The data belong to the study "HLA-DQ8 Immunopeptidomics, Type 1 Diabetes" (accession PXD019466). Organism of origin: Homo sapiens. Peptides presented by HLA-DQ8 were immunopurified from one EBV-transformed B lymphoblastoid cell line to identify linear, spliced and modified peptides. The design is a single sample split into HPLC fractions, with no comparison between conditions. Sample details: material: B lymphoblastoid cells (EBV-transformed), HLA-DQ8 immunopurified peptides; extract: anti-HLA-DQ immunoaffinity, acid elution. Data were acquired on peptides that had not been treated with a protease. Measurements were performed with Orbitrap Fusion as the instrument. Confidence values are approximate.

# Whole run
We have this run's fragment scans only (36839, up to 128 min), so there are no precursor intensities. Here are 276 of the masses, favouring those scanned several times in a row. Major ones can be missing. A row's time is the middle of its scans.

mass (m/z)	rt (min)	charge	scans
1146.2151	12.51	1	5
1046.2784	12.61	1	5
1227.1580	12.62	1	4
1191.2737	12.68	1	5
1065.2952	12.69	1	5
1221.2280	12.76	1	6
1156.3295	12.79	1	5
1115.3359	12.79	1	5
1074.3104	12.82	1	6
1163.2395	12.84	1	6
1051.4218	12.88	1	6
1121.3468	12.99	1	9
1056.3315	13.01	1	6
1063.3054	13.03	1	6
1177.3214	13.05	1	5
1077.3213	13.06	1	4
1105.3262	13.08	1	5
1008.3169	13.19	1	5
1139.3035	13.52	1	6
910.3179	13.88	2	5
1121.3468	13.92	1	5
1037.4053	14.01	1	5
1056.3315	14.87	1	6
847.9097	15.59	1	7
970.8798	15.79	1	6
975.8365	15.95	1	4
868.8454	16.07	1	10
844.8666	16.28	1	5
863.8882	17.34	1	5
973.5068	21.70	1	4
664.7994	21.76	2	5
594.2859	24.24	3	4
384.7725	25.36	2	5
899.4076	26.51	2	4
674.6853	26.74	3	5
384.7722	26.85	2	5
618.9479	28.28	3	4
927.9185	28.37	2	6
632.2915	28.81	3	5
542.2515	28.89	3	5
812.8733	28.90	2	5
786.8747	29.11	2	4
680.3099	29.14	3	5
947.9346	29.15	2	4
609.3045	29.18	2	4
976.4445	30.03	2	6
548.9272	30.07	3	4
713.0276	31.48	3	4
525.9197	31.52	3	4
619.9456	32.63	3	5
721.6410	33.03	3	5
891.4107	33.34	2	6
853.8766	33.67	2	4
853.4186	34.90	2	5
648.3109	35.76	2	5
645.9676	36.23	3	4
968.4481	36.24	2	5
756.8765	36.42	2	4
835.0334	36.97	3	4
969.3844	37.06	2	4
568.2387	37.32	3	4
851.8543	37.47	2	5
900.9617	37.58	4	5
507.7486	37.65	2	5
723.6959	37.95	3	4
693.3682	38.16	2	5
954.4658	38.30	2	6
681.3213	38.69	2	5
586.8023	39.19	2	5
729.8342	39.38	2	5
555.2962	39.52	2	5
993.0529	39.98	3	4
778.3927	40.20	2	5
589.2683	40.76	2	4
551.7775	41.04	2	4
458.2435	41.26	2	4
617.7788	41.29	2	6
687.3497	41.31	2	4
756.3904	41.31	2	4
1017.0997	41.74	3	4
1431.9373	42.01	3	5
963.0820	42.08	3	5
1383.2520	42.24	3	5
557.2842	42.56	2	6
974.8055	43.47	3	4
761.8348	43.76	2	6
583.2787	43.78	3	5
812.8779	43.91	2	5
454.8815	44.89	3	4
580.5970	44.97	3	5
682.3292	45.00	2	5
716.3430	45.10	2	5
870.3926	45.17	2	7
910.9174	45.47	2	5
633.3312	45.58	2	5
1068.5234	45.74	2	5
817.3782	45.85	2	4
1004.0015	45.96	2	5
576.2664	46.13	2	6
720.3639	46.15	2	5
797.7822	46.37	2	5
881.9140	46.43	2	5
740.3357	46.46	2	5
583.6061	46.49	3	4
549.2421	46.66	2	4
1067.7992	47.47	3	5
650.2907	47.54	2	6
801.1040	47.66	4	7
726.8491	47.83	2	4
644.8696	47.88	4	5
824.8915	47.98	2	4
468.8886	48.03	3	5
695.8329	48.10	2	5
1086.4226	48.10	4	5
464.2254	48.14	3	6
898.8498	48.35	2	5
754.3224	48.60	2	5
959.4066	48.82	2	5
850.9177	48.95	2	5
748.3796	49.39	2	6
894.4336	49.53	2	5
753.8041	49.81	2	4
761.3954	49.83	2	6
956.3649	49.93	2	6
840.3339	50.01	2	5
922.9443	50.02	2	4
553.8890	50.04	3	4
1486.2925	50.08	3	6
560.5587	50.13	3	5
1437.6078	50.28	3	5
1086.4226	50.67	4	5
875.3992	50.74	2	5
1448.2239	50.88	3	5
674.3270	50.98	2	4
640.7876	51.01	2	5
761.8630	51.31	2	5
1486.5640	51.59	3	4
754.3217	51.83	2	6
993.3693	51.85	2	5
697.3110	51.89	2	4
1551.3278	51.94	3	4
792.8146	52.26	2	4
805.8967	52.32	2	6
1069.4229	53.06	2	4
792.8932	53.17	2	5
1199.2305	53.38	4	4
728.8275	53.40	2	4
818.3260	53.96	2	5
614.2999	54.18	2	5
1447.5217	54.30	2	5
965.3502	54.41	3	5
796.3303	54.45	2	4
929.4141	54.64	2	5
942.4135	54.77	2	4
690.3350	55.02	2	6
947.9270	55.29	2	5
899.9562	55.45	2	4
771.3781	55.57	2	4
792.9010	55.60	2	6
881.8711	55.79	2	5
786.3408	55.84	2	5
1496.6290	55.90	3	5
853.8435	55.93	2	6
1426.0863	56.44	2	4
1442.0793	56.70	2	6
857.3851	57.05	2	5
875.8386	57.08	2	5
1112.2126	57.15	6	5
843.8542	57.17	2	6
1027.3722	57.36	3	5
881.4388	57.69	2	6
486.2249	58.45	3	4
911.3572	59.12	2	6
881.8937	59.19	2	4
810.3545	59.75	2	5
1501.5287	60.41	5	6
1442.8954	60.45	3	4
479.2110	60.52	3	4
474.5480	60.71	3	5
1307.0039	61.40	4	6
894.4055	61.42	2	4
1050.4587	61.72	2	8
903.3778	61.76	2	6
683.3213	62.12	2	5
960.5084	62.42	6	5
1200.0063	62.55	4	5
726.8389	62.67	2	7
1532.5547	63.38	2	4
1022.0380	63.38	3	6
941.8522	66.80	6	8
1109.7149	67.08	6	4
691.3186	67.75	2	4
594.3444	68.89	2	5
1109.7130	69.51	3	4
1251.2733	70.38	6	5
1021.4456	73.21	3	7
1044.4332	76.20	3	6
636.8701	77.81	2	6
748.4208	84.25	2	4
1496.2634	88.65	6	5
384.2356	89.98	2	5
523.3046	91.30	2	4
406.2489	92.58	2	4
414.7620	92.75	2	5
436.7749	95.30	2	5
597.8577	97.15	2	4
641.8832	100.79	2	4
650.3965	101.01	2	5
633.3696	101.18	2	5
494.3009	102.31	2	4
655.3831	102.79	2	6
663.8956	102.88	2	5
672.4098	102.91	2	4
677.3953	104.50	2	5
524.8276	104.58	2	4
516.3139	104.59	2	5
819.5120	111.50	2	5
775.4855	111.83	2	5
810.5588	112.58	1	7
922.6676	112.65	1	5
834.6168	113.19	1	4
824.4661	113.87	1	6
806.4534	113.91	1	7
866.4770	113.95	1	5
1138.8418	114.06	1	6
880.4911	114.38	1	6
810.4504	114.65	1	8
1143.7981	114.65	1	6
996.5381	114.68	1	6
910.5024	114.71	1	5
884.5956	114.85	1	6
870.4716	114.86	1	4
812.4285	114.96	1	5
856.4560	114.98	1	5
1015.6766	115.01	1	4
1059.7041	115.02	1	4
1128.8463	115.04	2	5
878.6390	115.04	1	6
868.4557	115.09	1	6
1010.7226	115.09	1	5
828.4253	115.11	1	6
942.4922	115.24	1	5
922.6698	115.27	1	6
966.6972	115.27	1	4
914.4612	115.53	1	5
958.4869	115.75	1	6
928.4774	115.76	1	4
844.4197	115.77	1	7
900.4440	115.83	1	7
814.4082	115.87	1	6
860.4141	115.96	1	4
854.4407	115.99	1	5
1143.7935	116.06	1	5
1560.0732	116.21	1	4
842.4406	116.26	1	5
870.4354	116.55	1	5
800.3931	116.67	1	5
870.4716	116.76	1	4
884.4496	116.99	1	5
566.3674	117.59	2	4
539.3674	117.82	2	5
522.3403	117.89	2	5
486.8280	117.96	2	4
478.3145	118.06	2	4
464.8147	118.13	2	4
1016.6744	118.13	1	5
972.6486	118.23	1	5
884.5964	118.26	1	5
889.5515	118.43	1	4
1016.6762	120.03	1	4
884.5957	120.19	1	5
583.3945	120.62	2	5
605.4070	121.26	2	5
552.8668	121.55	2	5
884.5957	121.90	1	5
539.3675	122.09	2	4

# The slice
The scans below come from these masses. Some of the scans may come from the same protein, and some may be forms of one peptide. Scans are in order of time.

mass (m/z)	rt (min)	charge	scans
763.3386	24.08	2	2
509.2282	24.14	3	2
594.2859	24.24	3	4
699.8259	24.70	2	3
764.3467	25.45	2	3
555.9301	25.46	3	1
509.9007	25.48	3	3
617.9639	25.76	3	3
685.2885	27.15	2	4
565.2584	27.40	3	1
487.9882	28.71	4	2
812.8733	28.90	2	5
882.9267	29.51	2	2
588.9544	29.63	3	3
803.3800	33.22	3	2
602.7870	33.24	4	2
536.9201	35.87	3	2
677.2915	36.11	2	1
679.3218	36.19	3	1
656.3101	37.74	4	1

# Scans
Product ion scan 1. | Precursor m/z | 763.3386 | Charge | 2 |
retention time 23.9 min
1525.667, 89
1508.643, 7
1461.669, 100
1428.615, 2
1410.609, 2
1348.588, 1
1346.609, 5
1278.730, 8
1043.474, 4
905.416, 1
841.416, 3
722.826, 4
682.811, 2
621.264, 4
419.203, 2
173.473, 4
Explained peaks:
| m/z | ion |
|---|---|
| 1525.67 | p |
| 1346.61 | b12-CH4SO |
| 621.26 | b5 |
| 1043.47 | y10-CH4SO |
| 841.42 | y8-CH4SO |
| 1410.61 | b12 |
| 419.20 | b3 |
| 905.42 | y8 |
Top candidate: RFDSDAASQRM(ox)EP
Est. probability: 90%
Protein: HLA class I histocompatibility antigen, A alpha chain (HLA-A, P04439)

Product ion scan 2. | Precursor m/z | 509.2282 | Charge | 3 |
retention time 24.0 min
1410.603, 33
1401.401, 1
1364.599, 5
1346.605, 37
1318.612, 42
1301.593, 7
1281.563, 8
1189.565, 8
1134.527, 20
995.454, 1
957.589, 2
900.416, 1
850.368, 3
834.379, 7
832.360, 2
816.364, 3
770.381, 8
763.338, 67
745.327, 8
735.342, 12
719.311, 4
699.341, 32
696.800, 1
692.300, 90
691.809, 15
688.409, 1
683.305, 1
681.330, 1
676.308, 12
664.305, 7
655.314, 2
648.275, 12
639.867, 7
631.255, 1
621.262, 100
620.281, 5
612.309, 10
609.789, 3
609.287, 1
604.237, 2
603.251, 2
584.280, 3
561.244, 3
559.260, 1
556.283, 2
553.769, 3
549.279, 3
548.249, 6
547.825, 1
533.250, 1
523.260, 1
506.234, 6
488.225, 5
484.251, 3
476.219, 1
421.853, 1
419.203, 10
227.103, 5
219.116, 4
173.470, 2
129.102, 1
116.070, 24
The same neutral mass as scan 1, in a different charge state and at about the same time. The peaks in common include scan 1's b3, b5 and b12.
Explained peaks:
| m/z | ion |
|---|---|
| 621.26 | b5 |
| 692.30 | b6 |
| 763.34 | b7 |
| 1346.61 | b12-CH4SO |
| 1410.60 | b12 |
| 699.34 | y6-CH4SO |
| 116.07 | y1 |
| 1134.53 | b10 |
| 676.31 | y5 |
| 735.34 | a7 |
| 612.31 | y5-CH4SO |
| 419.20 | b3 |
| 770.38 | y7-CH4SO |
| 745.33 | b7-H2O |
| 1281.56 | b11 |
| 834.38 | y7 |
| 664.31 | a6 |
| 548.25 | y4 |
| 506.23 | b4 |
| 488.23 | b4-H2O |
| 227.10 | y2-H2O |
| 484.25 | y4-CH4SO |
| 850.37 | b8 |
| 561.24 | int QRM(ox)E |
| 816.36 | y7-H2O |
| 604.24 | b5-NH3 |
| 603.25 | b5-H2O |
| 832.36 | b8-H2O |
| 559.26 | b10-NH3^2 |
| 696.80 | b12-H2O^2 |
Top candidate: RFDSDAASQRM(ox)EP
Est. probability: 99%
Protein: HLA class I histocompatibility antigen, A alpha chain (HLA-A, P04439)

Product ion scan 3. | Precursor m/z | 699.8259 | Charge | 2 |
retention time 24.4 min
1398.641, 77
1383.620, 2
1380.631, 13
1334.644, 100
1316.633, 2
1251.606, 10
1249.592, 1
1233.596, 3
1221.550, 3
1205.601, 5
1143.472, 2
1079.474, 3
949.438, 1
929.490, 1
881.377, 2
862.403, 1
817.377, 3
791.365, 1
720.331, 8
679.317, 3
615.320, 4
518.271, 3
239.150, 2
Explained peaks:
| m/z | ion |
|---|---|
| 1398.64 | p |
| 720.33 | b6 |
| 1205.60 | a11 |
| 615.32 | y6-CH4SO |
| 518.27 | b4 |
| 1233.60 | b11 |
| 1079.47 | y10-CH4SO |
| 679.32 | y6 |
| 817.38 | y8-CH4SO |
| 239.15 | b2-NH3 |
| 881.38 | y8 |
| 1143.47 | y10 |
| 862.40 | b8 |
| 949.44 | b9 |
| 791.37 | b7 |
Top candidate: VRFDSDAASQRM(ox)
Est. probability: 90%
Protein: HLA class I histocompatibility antigen, A alpha chain (HLA-A, P04439)

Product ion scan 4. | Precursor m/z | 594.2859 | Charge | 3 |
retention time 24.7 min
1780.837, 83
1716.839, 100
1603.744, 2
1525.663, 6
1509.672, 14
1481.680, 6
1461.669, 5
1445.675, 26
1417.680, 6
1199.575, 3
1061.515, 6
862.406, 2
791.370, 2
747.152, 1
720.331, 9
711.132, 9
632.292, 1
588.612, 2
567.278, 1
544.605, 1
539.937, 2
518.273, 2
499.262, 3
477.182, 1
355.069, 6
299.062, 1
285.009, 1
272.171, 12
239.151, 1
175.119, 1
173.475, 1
Relative to scan 3, this peptide measures about 382.20 Da heavier. The peaks in common include that scan's b4, b6, b7 and b8. Moved by the same mass: that scan's y6 to 1061.52 (y9 here), y10 to 1525.66 (y13 here).
Explained peaks:
| m/z | ion |
|---|---|
| 1780.84 | p |
| 1445.68 | b13-CH4SO |
| 1509.67 | b13 |
| 272.17 | y2 |
| 720.33 | b6 |
| 1481.68 | a13 |
| 1061.52 | y9 |
| 1525.66 | y13 |
| 1461.67 | y13-CH4SO |
| 1199.58 | y11-CH4SO |
| 791.37 | b7 |
| 862.41 | b8 |
| 588.61 | p-NH3^3 |
| 518.27 | b4 |
| 239.15 | b2-NH3 |
| 632.29 | y11^2 |
| 175.12 | y1 |
Top candidate: VRFDSDAASQRM(ox)EPR
Est. probability: 99%
Protein: HLA class I histocompatibility antigen, A alpha chain (HLA-A, P04439)

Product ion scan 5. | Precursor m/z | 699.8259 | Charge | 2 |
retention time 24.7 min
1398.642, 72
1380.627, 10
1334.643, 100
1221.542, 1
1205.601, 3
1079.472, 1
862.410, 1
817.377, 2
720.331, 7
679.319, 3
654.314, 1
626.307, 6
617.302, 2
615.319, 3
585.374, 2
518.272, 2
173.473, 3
The same precursor as scan 3 and at about the same time. Shared peaks include scan 3's b4, b6, b8 and y6.
Explained peaks:
| m/z | ion |
|---|---|
| 1398.64 | p |
| 720.33 | b6 |
| 679.32 | y6 |
| 615.32 | y6-CH4SO |
| 817.38 | y8-CH4SO |
| 617.30 | b11^2 |
| 518.27 | b4 |
| 1079.47 | y10-CH4SO |
| 862.41 | b8 |
Top candidate: VRFDSDAASQRM(ox)
Est. probability: 90%
Protein: HLA class I histocompatibility antigen, A alpha chain (HLA-A, P04439)

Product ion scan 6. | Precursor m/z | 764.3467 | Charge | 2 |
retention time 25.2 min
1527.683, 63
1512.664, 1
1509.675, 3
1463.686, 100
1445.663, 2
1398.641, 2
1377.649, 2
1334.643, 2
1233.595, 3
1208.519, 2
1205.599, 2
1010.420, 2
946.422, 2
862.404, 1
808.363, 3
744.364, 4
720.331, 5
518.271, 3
Against scan 3, the neutral mass is about 129.04 Da heavier. Shared peaks include that scan's b4, b6, b8 and b11. Shifted by that mass: that scan's y6 to 808.36 (y7 here), y8 to 1010.42 (y9 here).
Explained peaks:
| m/z | ion |
|---|---|
| 1527.68 | p |
| 720.33 | b6 |
| 744.36 | y7-CH4SO |
| 1233.60 | b11 |
| 518.27 | b4 |
| 808.36 | y7 |
| 946.42 | y9-CH4SO |
| 1208.52 | y11-CH4SO |
| 1010.42 | y9 |
| 1205.60 | a11 |
| 862.40 | b8 |
Top candidate: VRFDSDAASQRM(ox)E
Est. probability: 90%
Protein: HLA class I histocompatibility antigen, A alpha chain (HLA-A, P04439)

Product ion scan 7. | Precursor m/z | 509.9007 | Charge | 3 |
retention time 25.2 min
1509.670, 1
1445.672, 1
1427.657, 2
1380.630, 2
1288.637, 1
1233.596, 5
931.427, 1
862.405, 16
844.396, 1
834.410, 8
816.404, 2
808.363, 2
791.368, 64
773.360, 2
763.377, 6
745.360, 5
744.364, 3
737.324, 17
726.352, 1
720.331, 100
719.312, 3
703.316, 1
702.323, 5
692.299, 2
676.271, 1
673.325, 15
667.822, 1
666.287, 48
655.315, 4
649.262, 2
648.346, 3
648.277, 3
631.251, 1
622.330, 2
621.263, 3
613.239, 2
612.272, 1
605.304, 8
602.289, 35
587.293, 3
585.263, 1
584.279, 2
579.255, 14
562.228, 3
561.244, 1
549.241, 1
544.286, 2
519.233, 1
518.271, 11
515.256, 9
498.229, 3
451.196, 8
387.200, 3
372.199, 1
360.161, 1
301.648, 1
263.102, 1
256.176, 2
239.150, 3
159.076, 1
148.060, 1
Same neutral mass as scan 6, in a different charge state and at about the same time. Shared peaks include scan 6's b4, b6, b8, b11 and y7.
Explained peaks:
| m/z | ion |
|---|---|
| 720.33 | b6 |
| 791.37 | b7 |
| 666.29 | y5 |
| 602.29 | y5-CH4SO |
| 737.32 | y6 |
| 862.41 | b8 |
| 673.33 | y6-CH4SO |
| 579.26 | y4 |
| 518.27 | b4 |
| 515.26 | y4-CH4SO |
| 834.41 | a8 |
| 605.30 | b5 |
| 451.20 | y3 |
| 763.38 | a7 |
| 702.32 | b6-H2O |
| 1233.60 | b11 |
| 719.31 | y6-H2O |
| 387.20 | y3-CH4SO |
| 239.15 | b2-NH3 |
| 587.29 | b5-H2O |
| 648.28 | y5-H2O |
| 744.36 | y7-CH4SO |
| 562.23 | y4-NH3 |
| 808.36 | y7 |
| 649.26 | y5-NH3 |
| 1380.63 | b12 |
| 256.18 | b2 |
| 773.36 | b7-H2O |
| 931.43 | b9-H2O |
| 148.06 | y1 |
| 844.40 | b8-H2O |
| 372.20 | int SQR |
| 159.08 | int AS |
| 561.24 | y4-H2O |
| 360.16 | y6-H2O^2 |
| 519.23 | int SQRM(ox) |
| 263.10 | int FD |
Top candidate: VRFDSDAASQRM(ox)E
Est. probability: 99%
Protein: HLA class I histocompatibility antigen, A alpha chain (HLA-A, P04439)

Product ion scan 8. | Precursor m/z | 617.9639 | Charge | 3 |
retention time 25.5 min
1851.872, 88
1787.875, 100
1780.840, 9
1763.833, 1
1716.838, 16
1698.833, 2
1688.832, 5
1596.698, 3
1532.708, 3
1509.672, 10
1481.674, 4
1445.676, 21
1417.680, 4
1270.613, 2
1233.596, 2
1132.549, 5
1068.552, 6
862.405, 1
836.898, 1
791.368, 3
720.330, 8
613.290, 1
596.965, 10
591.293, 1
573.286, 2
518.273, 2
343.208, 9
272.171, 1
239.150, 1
Against scan 4, the neutral mass is about 71.03 Da heavier. Shared peaks include scan 4's b4, b6, b7, b8 and b13. Moved by the same mass: scan 4's y2 to 343.21 (y3 here), y9 to 1132.55 (y10 here), y13 to 1596.70 (y14 here).
Explained peaks:
| m/z | ion |
|---|---|
| 1851.87 | p |
| 1445.68 | b13-CH4SO |
| 1509.67 | b13 |
| 343.21 | y3 |
| 720.33 | b6 |
| 1068.55 | y10-CH4SO |
| 1132.55 | y10 |
| 1481.67 | a13 |
| 1596.70 | y14 |
| 1532.71 | y14-CH4SO |
| 791.37 | b7 |
| 1698.83 | b15-CH4SO |
| 1270.61 | y12-CH4SO |
| 1233.60 | b11 |
| 518.27 | b4 |
| 862.41 | b8 |
| 239.15 | b2-NH3 |
Top candidate: VRFDSDAASQRM(ox)EPRA
Est. probability: 90%
Protein: HLA class I histocompatibility antigen, A alpha chain (HLA-A, P04439)

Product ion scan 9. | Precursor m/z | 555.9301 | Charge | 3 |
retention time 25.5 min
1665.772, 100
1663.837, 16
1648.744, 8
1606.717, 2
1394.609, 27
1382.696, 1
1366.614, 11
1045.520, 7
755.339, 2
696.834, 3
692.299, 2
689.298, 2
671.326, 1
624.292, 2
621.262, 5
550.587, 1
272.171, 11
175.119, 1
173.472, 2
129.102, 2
Compared with scan 4, the neutral mass is about 115.07 Da lighter. The peaks in common include that scan's y1 and y2. Moved by the same mass: scan 4's b13 to 1394.61 (b12 here).
Explained peaks:
| m/z | ion |
|---|---|
| 1665.77 | p |
| 1394.61 | b12 |
| 272.17 | y2 |
| 1366.61 | a12 |
| 1045.52 | y9 |
| 621.26 | b5 |
| 692.30 | b6 |
| 689.30 | b12-NH3^2 |
| 755.34 | y13^2 |
| 624.29 | y11^2 |
| 671.33 | y5-NH3 |
| 175.12 | y1 |
Top candidate: RFDSDAASQRMEPR
Est. probability: 90%
Protein: HLA class I histocompatibility antigen, A alpha chain (HLA-A, P04439)

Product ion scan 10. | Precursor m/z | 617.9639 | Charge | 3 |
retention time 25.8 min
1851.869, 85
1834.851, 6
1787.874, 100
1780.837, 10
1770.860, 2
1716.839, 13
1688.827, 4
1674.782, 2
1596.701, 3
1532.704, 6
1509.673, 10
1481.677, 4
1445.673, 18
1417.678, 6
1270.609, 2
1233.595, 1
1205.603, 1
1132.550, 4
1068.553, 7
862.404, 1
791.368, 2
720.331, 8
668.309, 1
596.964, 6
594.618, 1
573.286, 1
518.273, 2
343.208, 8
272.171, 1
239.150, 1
The same precursor as scan 8 and at about the same time. The peaks in common include scan 8's b6, b7, b8, b11, b13, y3, y10 and y14.
Explained peaks:
| m/z | ion |
|---|---|
| 1851.87 | p |
| 1445.67 | b13-CH4SO |
| 1509.67 | b13 |
| 343.21 | y3 |
| 720.33 | b6 |
| 1068.55 | y10-CH4SO |
| 1532.70 | y14-CH4SO |
| 1132.55 | y10 |
| 1481.68 | a13 |
| 1596.70 | y14 |
| 791.37 | b7 |
| 1270.61 | y12-CH4SO |
| 518.27 | b4 |
| 1205.60 | a11 |
| 239.15 | b2-NH3 |
| 862.40 | b8 |
| 1233.60 | b11 |
Top candidate: VRFDSDAASQRM(ox)EPRA
Est. probability: 90%
Protein: HLA class I histocompatibility antigen, A alpha chain (HLA-A, P04439)

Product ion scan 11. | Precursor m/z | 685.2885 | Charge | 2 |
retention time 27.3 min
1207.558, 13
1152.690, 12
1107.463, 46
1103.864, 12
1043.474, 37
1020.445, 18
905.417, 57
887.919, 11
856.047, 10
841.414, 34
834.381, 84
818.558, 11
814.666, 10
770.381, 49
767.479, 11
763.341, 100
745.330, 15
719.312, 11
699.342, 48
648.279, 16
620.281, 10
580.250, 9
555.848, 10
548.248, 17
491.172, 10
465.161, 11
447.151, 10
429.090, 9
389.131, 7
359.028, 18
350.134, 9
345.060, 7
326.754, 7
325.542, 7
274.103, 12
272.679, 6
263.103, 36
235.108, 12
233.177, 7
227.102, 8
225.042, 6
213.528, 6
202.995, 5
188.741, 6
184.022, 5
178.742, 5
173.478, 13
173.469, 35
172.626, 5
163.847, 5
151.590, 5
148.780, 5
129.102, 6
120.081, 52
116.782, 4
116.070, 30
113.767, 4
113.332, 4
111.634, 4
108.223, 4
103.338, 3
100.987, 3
Against scan 1, the neutral mass is about 156.10 Da lighter. Shared peaks include that scan's y8. Shifted by that mass: scan 1's b3 to 263.10 (b2 here), b5 to 465.16 (b4 here).
Explained peaks:
| m/z | ion |
|---|---|
| 763.34 | y6 |
| 834.38 | y7 |
| 905.42 | y8 |
| 120.08 | F immonium |
| 770.38 | y7-CH4SO |
| 699.34 | y6-CH4SO |
| 1107.46 | y10 |
| 1043.47 | y10-CH4SO |
| 263.10 | b2 |
| 841.41 | y8-CH4SO |
| 116.07 | y1 |
| 1020.45 | y9 |
| 548.25 | y4 |
| 745.33 | y6-H2O |
| 235.11 | a2 |
| 274.10 | int SDA |
| 465.16 | b4 |
| 447.15 | b4-H2O |
| 350.13 | b3 |
| 227.10 | y2-H2O |
| 389.13 | int DSDA |
Top candidate: FDSDAASQRM(ox)EP
Est. probability: 99%
Protein: HLA class I histocompatibility antigen, A alpha chain (HLA-A, P04439)

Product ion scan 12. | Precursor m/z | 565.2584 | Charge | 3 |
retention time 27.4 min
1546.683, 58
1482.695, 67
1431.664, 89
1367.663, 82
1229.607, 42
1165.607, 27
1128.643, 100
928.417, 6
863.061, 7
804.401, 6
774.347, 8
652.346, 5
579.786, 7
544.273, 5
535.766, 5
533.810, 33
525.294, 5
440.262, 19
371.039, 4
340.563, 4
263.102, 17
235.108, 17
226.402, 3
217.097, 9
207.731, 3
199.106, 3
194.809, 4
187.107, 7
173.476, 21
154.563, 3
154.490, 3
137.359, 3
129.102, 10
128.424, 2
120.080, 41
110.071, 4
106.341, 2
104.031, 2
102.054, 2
Against scan 11, the neutral mass is about 324.19 Da heavier. The peaks in common include scan 11's b2. Moved by the same mass: scan 11's y1 to 440.26 (y4 here), y8 to 1229.61 (y11 here), y10 to 1431.66 (y13 here).
Explained peaks:
| m/z | ion |
|---|---|
| 1431.66 | y13 |
| 1367.66 | y13-CH4SO |
| 1482.70 | y14-CH4SO |
| 1546.68 | y14 |
| 1229.61 | y11 |
| 120.08 | F immonium |
| 1165.61 | y11-CH4SO |
| 440.26 | y4 |
| 263.10 | b2 |
| 235.11 | a2 |
| 579.79 | y10^2 |
| 187.11 | y2 |
| 544.27 | y9^2 |
| 652.35 | y6-CH4SO |
| 102.05 | E immonium |
Top candidate: FDSDAASQRM(ox)EPRAP
Est. probability: 99%
Protein: HLA class I histocompatibility antigen, A alpha chain (HLA-A, P04439)

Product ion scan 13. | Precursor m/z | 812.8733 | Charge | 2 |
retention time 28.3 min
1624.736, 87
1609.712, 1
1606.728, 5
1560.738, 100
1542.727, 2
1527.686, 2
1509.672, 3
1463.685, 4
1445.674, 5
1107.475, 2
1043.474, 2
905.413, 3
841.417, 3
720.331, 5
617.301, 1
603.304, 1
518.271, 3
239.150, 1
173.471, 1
Relative to scan 7, the neutral mass is about 97.05 Da heavier. The peaks in common include scan 7's b4 and b6. Shifted by that mass: scan 7's y7 to 905.41 (y8 here).
Explained peaks:
| m/z | ion |
|---|---|
| 1624.74 | p |
| 720.33 | b6 |
| 1445.67 | b13-CH4SO |
| 518.27 | b4 |
| 1509.67 | b13 |
| 841.42 | y8-CH4SO |
| 905.41 | y8 |
| 1043.47 | y10-CH4SO |
| 1107.48 | y10 |
| 617.30 | b11^2 |
| 239.15 | b2-NH3 |
Top candidate: VRFDSDAASQRM(ox)EP
Est. probability: 90%
Protein: HLA class I histocompatibility antigen, A alpha chain (HLA-A, P04439)

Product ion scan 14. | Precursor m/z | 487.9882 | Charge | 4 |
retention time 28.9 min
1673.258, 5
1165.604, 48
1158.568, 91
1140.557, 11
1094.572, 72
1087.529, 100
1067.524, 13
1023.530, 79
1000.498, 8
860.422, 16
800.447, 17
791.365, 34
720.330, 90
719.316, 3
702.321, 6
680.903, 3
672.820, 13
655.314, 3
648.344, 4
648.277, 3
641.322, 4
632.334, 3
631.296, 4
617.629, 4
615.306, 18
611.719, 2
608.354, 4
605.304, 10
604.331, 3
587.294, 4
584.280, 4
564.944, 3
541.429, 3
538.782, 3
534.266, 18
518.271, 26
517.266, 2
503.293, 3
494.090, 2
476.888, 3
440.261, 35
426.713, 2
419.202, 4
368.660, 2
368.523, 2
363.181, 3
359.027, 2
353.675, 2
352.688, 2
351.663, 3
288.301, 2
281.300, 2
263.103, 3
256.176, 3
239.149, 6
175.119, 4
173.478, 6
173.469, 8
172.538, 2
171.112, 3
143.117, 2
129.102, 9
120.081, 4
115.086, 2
Against scan 8, the neutral mass is about 97.05 Da heavier. The peaks in common include scan 8's b4, b6 and b7. Moved by the same mass: that scan's y3 to 440.26 (y4 here).
Explained peaks:
| m/z | ion |
|---|---|
| 1087.53 | y9 |
| 1158.57 | y10 |
| 720.33 | b6 |
| 1023.53 | y9-CH4SO |
| 1094.57 | y10-CH4SO |
| 1165.60 | y11-CH4SO |
| 440.26 | y4 |
| 791.37 | b7 |
| 518.27 | b4 |
| 615.31 | y11^2 |
| 672.82 | y12^2 |
| 1140.56 | y10-H2O |
| 605.30 | b5 |
| 1000.50 | y8 |
| 239.15 | b2-NH3 |
| 702.32 | b6-H2O |
| 587.29 | b5-H2O |
| 120.08 | b2-NH3^2 |
| 419.20 | int RFD |
| 351.66 | b6-H2O^2 |
| 256.18 | b2 |
| 363.18 | y9^3 |
| 263.10 | int FD |
Top candidate: VRFDSDAASQRM(ox)EPRAP
Est. probability: 99%
Protein: HLA class I histocompatibility antigen, A alpha chain (HLA-A, P04439)

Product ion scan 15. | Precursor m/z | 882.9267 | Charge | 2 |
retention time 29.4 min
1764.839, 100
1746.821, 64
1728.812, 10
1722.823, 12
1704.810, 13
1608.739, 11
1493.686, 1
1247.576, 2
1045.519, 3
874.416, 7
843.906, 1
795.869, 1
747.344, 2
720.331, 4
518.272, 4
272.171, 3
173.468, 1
Against scan 4, the neutral mass is about 16.00 Da lighter. Shared peaks include scan 4's b4, b6 and y2. Shifted by that mass: that scan's b13 to 1493.69, y9 to 1045.52.
Explained peaks:
| m/z | ion |
|---|---|
| 1764.84 | p |
| 874.42 | p-NH3^2 |
| 720.33 | b6 |
| 518.27 | b4 |
| 272.17 | y2 |
| 1045.52 | y9 |
| 1247.58 | y11 |
| 747.34 | b13^2 |
| 1493.69 | b13 |
| 795.87 | b14^2 |
Top candidate: VRFDSDAASQRMEPR
Est. probability: 90%
Protein: HLA class I histocompatibility antigen, A alpha chain (HLA-A, P04439)

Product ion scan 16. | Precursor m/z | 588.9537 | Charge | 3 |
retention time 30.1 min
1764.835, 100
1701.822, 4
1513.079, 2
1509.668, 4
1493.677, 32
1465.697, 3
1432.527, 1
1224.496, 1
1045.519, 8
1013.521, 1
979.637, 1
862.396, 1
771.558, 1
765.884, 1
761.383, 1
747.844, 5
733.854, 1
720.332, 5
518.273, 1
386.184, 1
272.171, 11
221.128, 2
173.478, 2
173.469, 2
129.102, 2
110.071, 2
The same neutral mass as scan 15, in a different charge state. Recurring here: scan 15's b4, b6, b13, y2 and y9.
Explained peaks:
| m/z | ion |
|---|---|
| 1764.84 | p |
| 1493.68 | b13 |
| 272.17 | y2 |
| 1045.52 | y9 |
| 720.33 | b6 |
| 1509.67 | y13 |
| 862.40 | b8 |
| 518.27 | b4 |
Top candidate: VRFDSDAASQRMEPR
Est. probability: 90%
Protein: HLA class I histocompatibility antigen, A alpha chain (HLA-A, P04439)

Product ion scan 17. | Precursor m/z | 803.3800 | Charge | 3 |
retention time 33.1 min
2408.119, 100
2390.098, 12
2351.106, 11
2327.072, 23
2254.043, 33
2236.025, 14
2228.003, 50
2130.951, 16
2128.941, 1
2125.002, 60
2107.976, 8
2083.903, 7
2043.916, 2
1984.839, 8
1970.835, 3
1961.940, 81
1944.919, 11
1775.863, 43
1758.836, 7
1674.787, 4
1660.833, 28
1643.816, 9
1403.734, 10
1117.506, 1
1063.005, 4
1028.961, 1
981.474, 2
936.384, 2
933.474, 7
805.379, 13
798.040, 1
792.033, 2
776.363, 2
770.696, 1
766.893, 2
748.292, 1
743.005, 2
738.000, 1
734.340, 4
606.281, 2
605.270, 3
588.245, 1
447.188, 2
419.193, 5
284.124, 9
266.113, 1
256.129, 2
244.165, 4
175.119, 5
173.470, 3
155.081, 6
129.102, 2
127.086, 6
Explained peaks:
| m/z | ion |
|---|---|
| 2408.12 | p |
| 1961.94 | y16 |
| 2125.00 | y17 |
| 1775.86 | y15 |
| 2254.04 | y18 |
| 1660.83 | y14 |
| 2236.03 | y18-H2O |
| 805.38 | y7 |
| 2351.11 | y19 |
| 1944.92 | y16-NH3 |
| 1403.73 | y12 |
| 1643.82 | y14-NH3 |
| 284.12 | b3 |
| 2107.98 | y17-NH3 |
| 933.47 | y8 |
| 1758.84 | y15-NH3 |
| 155.08 | b2 |
| 127.09 | a2 |
| 175.12 | y1 |
| 419.19 | a4 |
| 1063.01 | y17^2 |
| 1674.79 | b14 |
| 734.34 | y6 |
| 447.19 | b4 |
| 981.47 | y16^2 |
| 766.89 | y13^2 |
| 256.13 | a3 |
| 606.28 | y5 |
| 748.29 | b6 |
| 1117.51 | b19^2 |
| 266.11 | b3-H2O |
Top candidate: GPEYWDQETRNVKAQSQTDR
Est. probability: 99%
Protein: HLA class I histocompatibility antigen, A alpha chain (HLA-A, P04439)

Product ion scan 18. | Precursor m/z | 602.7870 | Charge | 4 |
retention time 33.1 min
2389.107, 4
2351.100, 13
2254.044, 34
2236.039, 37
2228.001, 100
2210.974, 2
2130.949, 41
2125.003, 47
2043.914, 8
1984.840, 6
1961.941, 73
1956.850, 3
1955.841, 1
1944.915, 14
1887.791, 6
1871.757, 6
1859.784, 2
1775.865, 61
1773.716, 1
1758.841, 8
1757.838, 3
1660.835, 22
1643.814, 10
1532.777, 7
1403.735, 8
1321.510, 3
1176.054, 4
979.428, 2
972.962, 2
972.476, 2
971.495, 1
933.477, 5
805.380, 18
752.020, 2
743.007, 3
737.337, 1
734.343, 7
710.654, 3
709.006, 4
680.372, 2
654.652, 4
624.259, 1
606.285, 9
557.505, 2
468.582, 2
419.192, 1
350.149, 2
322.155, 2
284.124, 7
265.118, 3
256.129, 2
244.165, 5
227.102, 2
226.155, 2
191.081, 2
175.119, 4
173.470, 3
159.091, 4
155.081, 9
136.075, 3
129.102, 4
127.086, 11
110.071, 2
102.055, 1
The same neutral mass as scan 17, in a different charge state and at about the same time. Recurring here: that scan's y8, y12, y14, y15, y16, y17, y18 and y19.
Explained peaks:
| m/z | ion |
|---|---|
| 1961.94 | y16 |
| 1775.87 | y15 |
| 2125.00 | y17 |
| 2236.04 | y18-H2O |
| 2254.04 | y18 |
| 1660.84 | y14 |
| 805.38 | y7 |
| 1944.92 | y16-NH3 |
| 2351.10 | y19 |
| 127.09 | a2 |
| 1643.81 | y14-NH3 |
| 155.08 | b2 |
| 606.29 | y5 |
| 1403.74 | y12 |
| 1758.84 | y15-NH3 |
| 284.12 | b3 |
| 734.34 | y6 |
| 1532.78 | y13 |
| 933.48 | y8 |
| 709.01 | y17^3 |
| 159.09 | W immonium |
| 175.12 | y1 |
| 654.65 | y16^3 |
| 1176.05 | y19^2 |
| 1757.84 | y15-H2O |
| 136.08 | Y immonium |
| 322.16 | int YW-CO |
| 972.48 | y16-H2O^2 |
| 468.58 | y12^3 |
| 752.02 | y18^3 |
| 227.10 | int PE |
| 972.96 | y16-NH3^2 |
| 256.13 | a3 |
| 350.15 | int YW |
| 102.06 | E immonium |
Top candidate: GPEYWDQETRNVKAQSQTDR
Est. probability: 99%
Protein: HLA class I histocompatibility antigen, A alpha chain (HLA-A, P04439)

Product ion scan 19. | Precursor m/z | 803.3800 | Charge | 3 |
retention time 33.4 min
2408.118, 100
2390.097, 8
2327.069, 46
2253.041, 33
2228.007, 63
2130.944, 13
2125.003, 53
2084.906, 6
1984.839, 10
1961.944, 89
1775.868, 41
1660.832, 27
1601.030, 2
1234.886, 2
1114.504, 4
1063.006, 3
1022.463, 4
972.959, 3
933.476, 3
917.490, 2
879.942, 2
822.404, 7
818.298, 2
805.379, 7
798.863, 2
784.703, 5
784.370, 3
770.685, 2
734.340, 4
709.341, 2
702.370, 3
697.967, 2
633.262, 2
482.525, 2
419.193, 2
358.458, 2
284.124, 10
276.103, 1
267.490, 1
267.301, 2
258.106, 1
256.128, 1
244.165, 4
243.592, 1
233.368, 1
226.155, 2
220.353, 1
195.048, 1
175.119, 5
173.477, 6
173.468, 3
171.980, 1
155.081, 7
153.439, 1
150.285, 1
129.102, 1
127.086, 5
Same precursor as scan 17 and at about the same time. The peaks in common include scan 17's y6, y7, y8, y14, y15, y16, y17 and y17^2.
Explained peaks:
| m/z | ion |
|---|---|
| 2408.12 | p |
| 1961.94 | y16 |
| 2125.00 | y17 |
| 1775.87 | y15 |
| 1660.83 | y14 |
| 284.12 | b3 |
| 822.40 | y14-NH3^2 |
| 155.08 | b2 |
| 805.38 | y7 |
| 175.12 | y1 |
| 784.70 | y19^3 isotope |
| 127.09 | a2 |
| 734.34 | y6 |
| 933.48 | y8 |
| 1063.01 | y17^2 |
| 784.37 | y19^3 |
| 972.96 | y16-NH3^2 |
| 702.37 | y12^2 |
| 633.26 | b5 |
| 256.13 | a3 |
| 258.11 | int QE |
Top candidate: GPEYWDQETRNVKAQSQTDR
Est. probability: 99%
Protein: HLA class I histocompatibility antigen, A alpha chain (HLA-A, P04439)

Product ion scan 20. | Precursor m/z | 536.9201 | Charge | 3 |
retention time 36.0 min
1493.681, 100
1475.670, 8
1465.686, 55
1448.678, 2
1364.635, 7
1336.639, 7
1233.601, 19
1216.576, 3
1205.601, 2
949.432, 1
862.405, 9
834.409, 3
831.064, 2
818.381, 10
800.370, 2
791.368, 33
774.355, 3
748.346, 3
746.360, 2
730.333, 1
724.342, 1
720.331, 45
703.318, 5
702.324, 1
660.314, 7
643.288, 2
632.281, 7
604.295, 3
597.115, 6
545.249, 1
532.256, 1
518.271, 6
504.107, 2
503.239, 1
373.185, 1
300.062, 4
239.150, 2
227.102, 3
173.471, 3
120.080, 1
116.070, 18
Relative to scan 13, the neutral mass is about 15.99 Da lighter. The peaks in common include scan 13's b4 and b6. Moved by the same mass: scan 13's b13 to 1493.68.
Explained peaks:
| m/z | ion |
|---|---|
| 1493.68 | b13 |
| 1465.69 | a13 |
| 720.33 | b6 |
| 791.37 | b7 |
| 1233.60 | b11 |
| 116.07 | y1 |
| 818.38 | y7 |
| 862.41 | b8 |
| 1475.67 | b13-H2O |
| 1364.64 | b12 |
| 660.31 | y5 |
| 1336.64 | a12 |
| 518.27 | b4 |
| 1216.58 | b11-NH3 |
| 227.10 | y2-H2O |
| 834.41 | a8 |
| 800.37 | y7-H2O |
| 643.29 | y5-NH3 |
| 1205.60 | a11 |
| 239.15 | b2-NH3 |
| 949.43 | b9 |
| 545.25 | int QRME |
| 503.24 | int SQRM |
| 532.26 | y4 |
| 120.08 | b2-NH3^2 |
| 702.32 | b6-H2O |
Top candidate: VRFDSDAASQRMEP
Est. probability: 99%
Protein: HLA class I histocompatibility antigen, A alpha chain (HLA-A, P04439)

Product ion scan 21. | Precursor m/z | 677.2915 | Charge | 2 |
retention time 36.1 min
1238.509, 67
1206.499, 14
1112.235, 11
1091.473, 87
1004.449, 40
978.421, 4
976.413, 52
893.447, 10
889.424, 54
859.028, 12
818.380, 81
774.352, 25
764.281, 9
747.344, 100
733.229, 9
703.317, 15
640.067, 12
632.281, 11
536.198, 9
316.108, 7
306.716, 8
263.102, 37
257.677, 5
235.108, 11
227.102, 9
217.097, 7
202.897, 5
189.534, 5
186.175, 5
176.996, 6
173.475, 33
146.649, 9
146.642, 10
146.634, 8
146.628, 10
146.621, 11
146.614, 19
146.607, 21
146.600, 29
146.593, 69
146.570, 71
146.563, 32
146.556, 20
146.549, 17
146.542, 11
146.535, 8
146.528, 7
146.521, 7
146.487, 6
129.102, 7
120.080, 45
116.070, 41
Relative to scan 11, this peptide measures about 15.99 Da lighter. Recurring here: that scan's b2 and y1. Shifted by that mass: that scan's y6 to 747.34, y7 to 818.38, y8 to 889.42, y9 to 1004.45, y10 to 1091.47.
Explained peaks:
| m/z | ion |
|---|---|
| 747.34 | y6 |
| 1091.47 | y10 |
| 818.38 | y7 |
| 1238.51 | b11 |
| 889.42 | y8 |
| 120.08 | F immonium |
| 116.07 | y1 |
| 1004.45 | y9 |
| 263.10 | b2 |
| 1206.50 | y11 |
| 235.11 | a2 |
| 227.10 | y2-H2O |
| 536.20 | b5 |
| 978.42 | b9 |
Top candidate: FDSDAASQRMEP
Est. probability: 99%
Protein: HLA class I histocompatibility antigen, A alpha chain (HLA-A, P04439)

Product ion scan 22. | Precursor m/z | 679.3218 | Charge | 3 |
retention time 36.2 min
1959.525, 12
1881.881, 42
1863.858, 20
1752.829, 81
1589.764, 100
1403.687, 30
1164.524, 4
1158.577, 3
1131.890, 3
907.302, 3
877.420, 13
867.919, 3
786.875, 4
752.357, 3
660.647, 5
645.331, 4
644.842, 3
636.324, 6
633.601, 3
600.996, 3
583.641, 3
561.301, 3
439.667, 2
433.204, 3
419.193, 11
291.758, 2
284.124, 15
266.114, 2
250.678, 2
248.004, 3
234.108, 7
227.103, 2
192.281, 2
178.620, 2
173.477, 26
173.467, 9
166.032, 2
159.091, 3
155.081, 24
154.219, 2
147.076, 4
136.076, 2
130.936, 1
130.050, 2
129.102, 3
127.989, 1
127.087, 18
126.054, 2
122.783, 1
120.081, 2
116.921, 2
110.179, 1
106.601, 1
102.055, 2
Compared with scan 17, the neutral mass is about 372.17 Da lighter. Shared peaks include that scan's b2 and b3. Shifted by that mass: scan 17's y5 to 234.11 (y2 here), y7 to 433.20 (y4 here), y8 to 561.30 (y5 here), y15 to 1403.69 (y12 here), y16 to 1589.76 (y13 here).
Explained peaks:
| m/z | ion |
|---|---|
| 1589.76 | y13 |
| 1752.83 | y14 |
| 1881.88 | y15 |
| 1403.69 | y12 |
| 155.08 | b2 |
| 1863.86 | y15-H2O |
| 127.09 | a2 |
| 284.12 | b3 |
| 234.11 | y2 |
| 636.32 | y11-NH3^2 |
| 147.08 | y1 |
| 786.88 | y13-NH3^2 |
| 159.09 | W immonium |
| 867.92 | y14-H2O^2 |
| 433.20 | y4 |
| 561.30 | y5 |
| 266.11 | b3-H2O |
| 102.06 | E immonium |
| 227.10 | int PE |
| 130.05 | y1-NH3 |
| 136.08 | Y immonium |
Top candidate: GPEYWDQETRNVKAQSQ
Est. probability: 99%
Protein: HLA class I histocompatibility antigen, A alpha chain (HLA-A, P04439)

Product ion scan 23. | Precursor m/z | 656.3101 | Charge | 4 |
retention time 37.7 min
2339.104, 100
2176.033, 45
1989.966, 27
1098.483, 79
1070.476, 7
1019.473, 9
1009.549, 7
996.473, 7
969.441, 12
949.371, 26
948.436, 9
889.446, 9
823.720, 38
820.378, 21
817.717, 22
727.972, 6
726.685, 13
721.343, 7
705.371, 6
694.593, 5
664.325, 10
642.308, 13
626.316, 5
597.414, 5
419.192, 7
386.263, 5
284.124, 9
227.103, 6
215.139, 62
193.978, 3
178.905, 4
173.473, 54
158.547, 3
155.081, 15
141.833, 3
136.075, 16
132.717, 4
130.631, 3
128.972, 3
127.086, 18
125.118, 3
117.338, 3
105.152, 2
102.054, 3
Compared with scan 18, this peptide measures about 214.09 Da heavier. Shared peaks include that scan's b2 and b3. Moved by the same mass: scan 18's y5 to 820.38 (y7 here), y6 to 948.44 (y8 here), y7 to 1019.47 (y9 here), y15 to 1989.97 (y17 here), y16 to 2176.03 (y18 here).
Explained peaks:
| m/z | ion |
|---|---|
| 2339.10 | y19 |
| 2176.03 | y18 |
| 1989.97 | y17 |
| 820.38 | y7 |
| 127.09 | a2 |
| 136.08 | Y immonium |
| 155.08 | b2 |
| 284.12 | b3 |
| 1019.47 | y9 |
| 948.44 | y8 |
| 102.05 | E immonium |
Top candidate: GPEYWDQETRNVKAQSQTDRVD
Est. probability: 90%
Protein: HLA class I histocompatibility antigen, A alpha chain (HLA-A, P04439)

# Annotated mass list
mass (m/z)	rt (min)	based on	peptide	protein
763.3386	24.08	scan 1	RFDSDAASQRM(ox)EP	HLA-A
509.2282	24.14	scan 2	RFDSDAASQRM(ox)EP	HLA-A
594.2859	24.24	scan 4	VRFDSDAASQRM(ox)EPR	HLA-A
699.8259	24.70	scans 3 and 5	VRFDSDAASQRM(ox)	HLA-A
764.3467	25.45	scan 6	VRFDSDAASQRM(ox)E	HLA-A
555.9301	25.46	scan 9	RFDSDAASQRMEPR	HLA-A
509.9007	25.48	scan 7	VRFDSDAASQRM(ox)E	HLA-A
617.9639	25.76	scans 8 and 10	VRFDSDAASQRM(ox)EPRA	HLA-A
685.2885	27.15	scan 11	FDSDAASQRM(ox)EP	HLA-A
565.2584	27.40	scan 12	FDSDAASQRM(ox)EPRAP	HLA-A
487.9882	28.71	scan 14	VRFDSDAASQRM(ox)EPRAP	HLA-A
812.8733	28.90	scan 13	VRFDSDAASQRM(ox)EP	HLA-A
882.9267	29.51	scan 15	VRFDSDAASQRMEPR	HLA-A
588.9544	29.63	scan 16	VRFDSDAASQRMEPR	HLA-A
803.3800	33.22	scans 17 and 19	GPEYWDQETRNVKAQSQTDR	HLA-A
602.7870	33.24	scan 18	GPEYWDQETRNVKAQSQTDR	HLA-A
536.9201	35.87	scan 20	VRFDSDAASQRMEP	HLA-A
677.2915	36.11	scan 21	FDSDAASQRMEP	HLA-A
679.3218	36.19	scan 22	GPEYWDQETRNVKAQSQ	HLA-A
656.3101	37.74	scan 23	GPEYWDQETRNVKAQSQTDRVD	HLA-A

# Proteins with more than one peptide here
- Scans 1, 2, 3, 4, 5, 6, 7, 8, 9, 10, 11, 12, 13, 14, 15, 16, 17, 18, 19, 20, 21, 22 and 23: 13 peptides of HLA class I histocompatibility antigen, A alpha chain (HLA-A, P04439). These scans cover residues 58-74 and 80-101 of its 365 residues.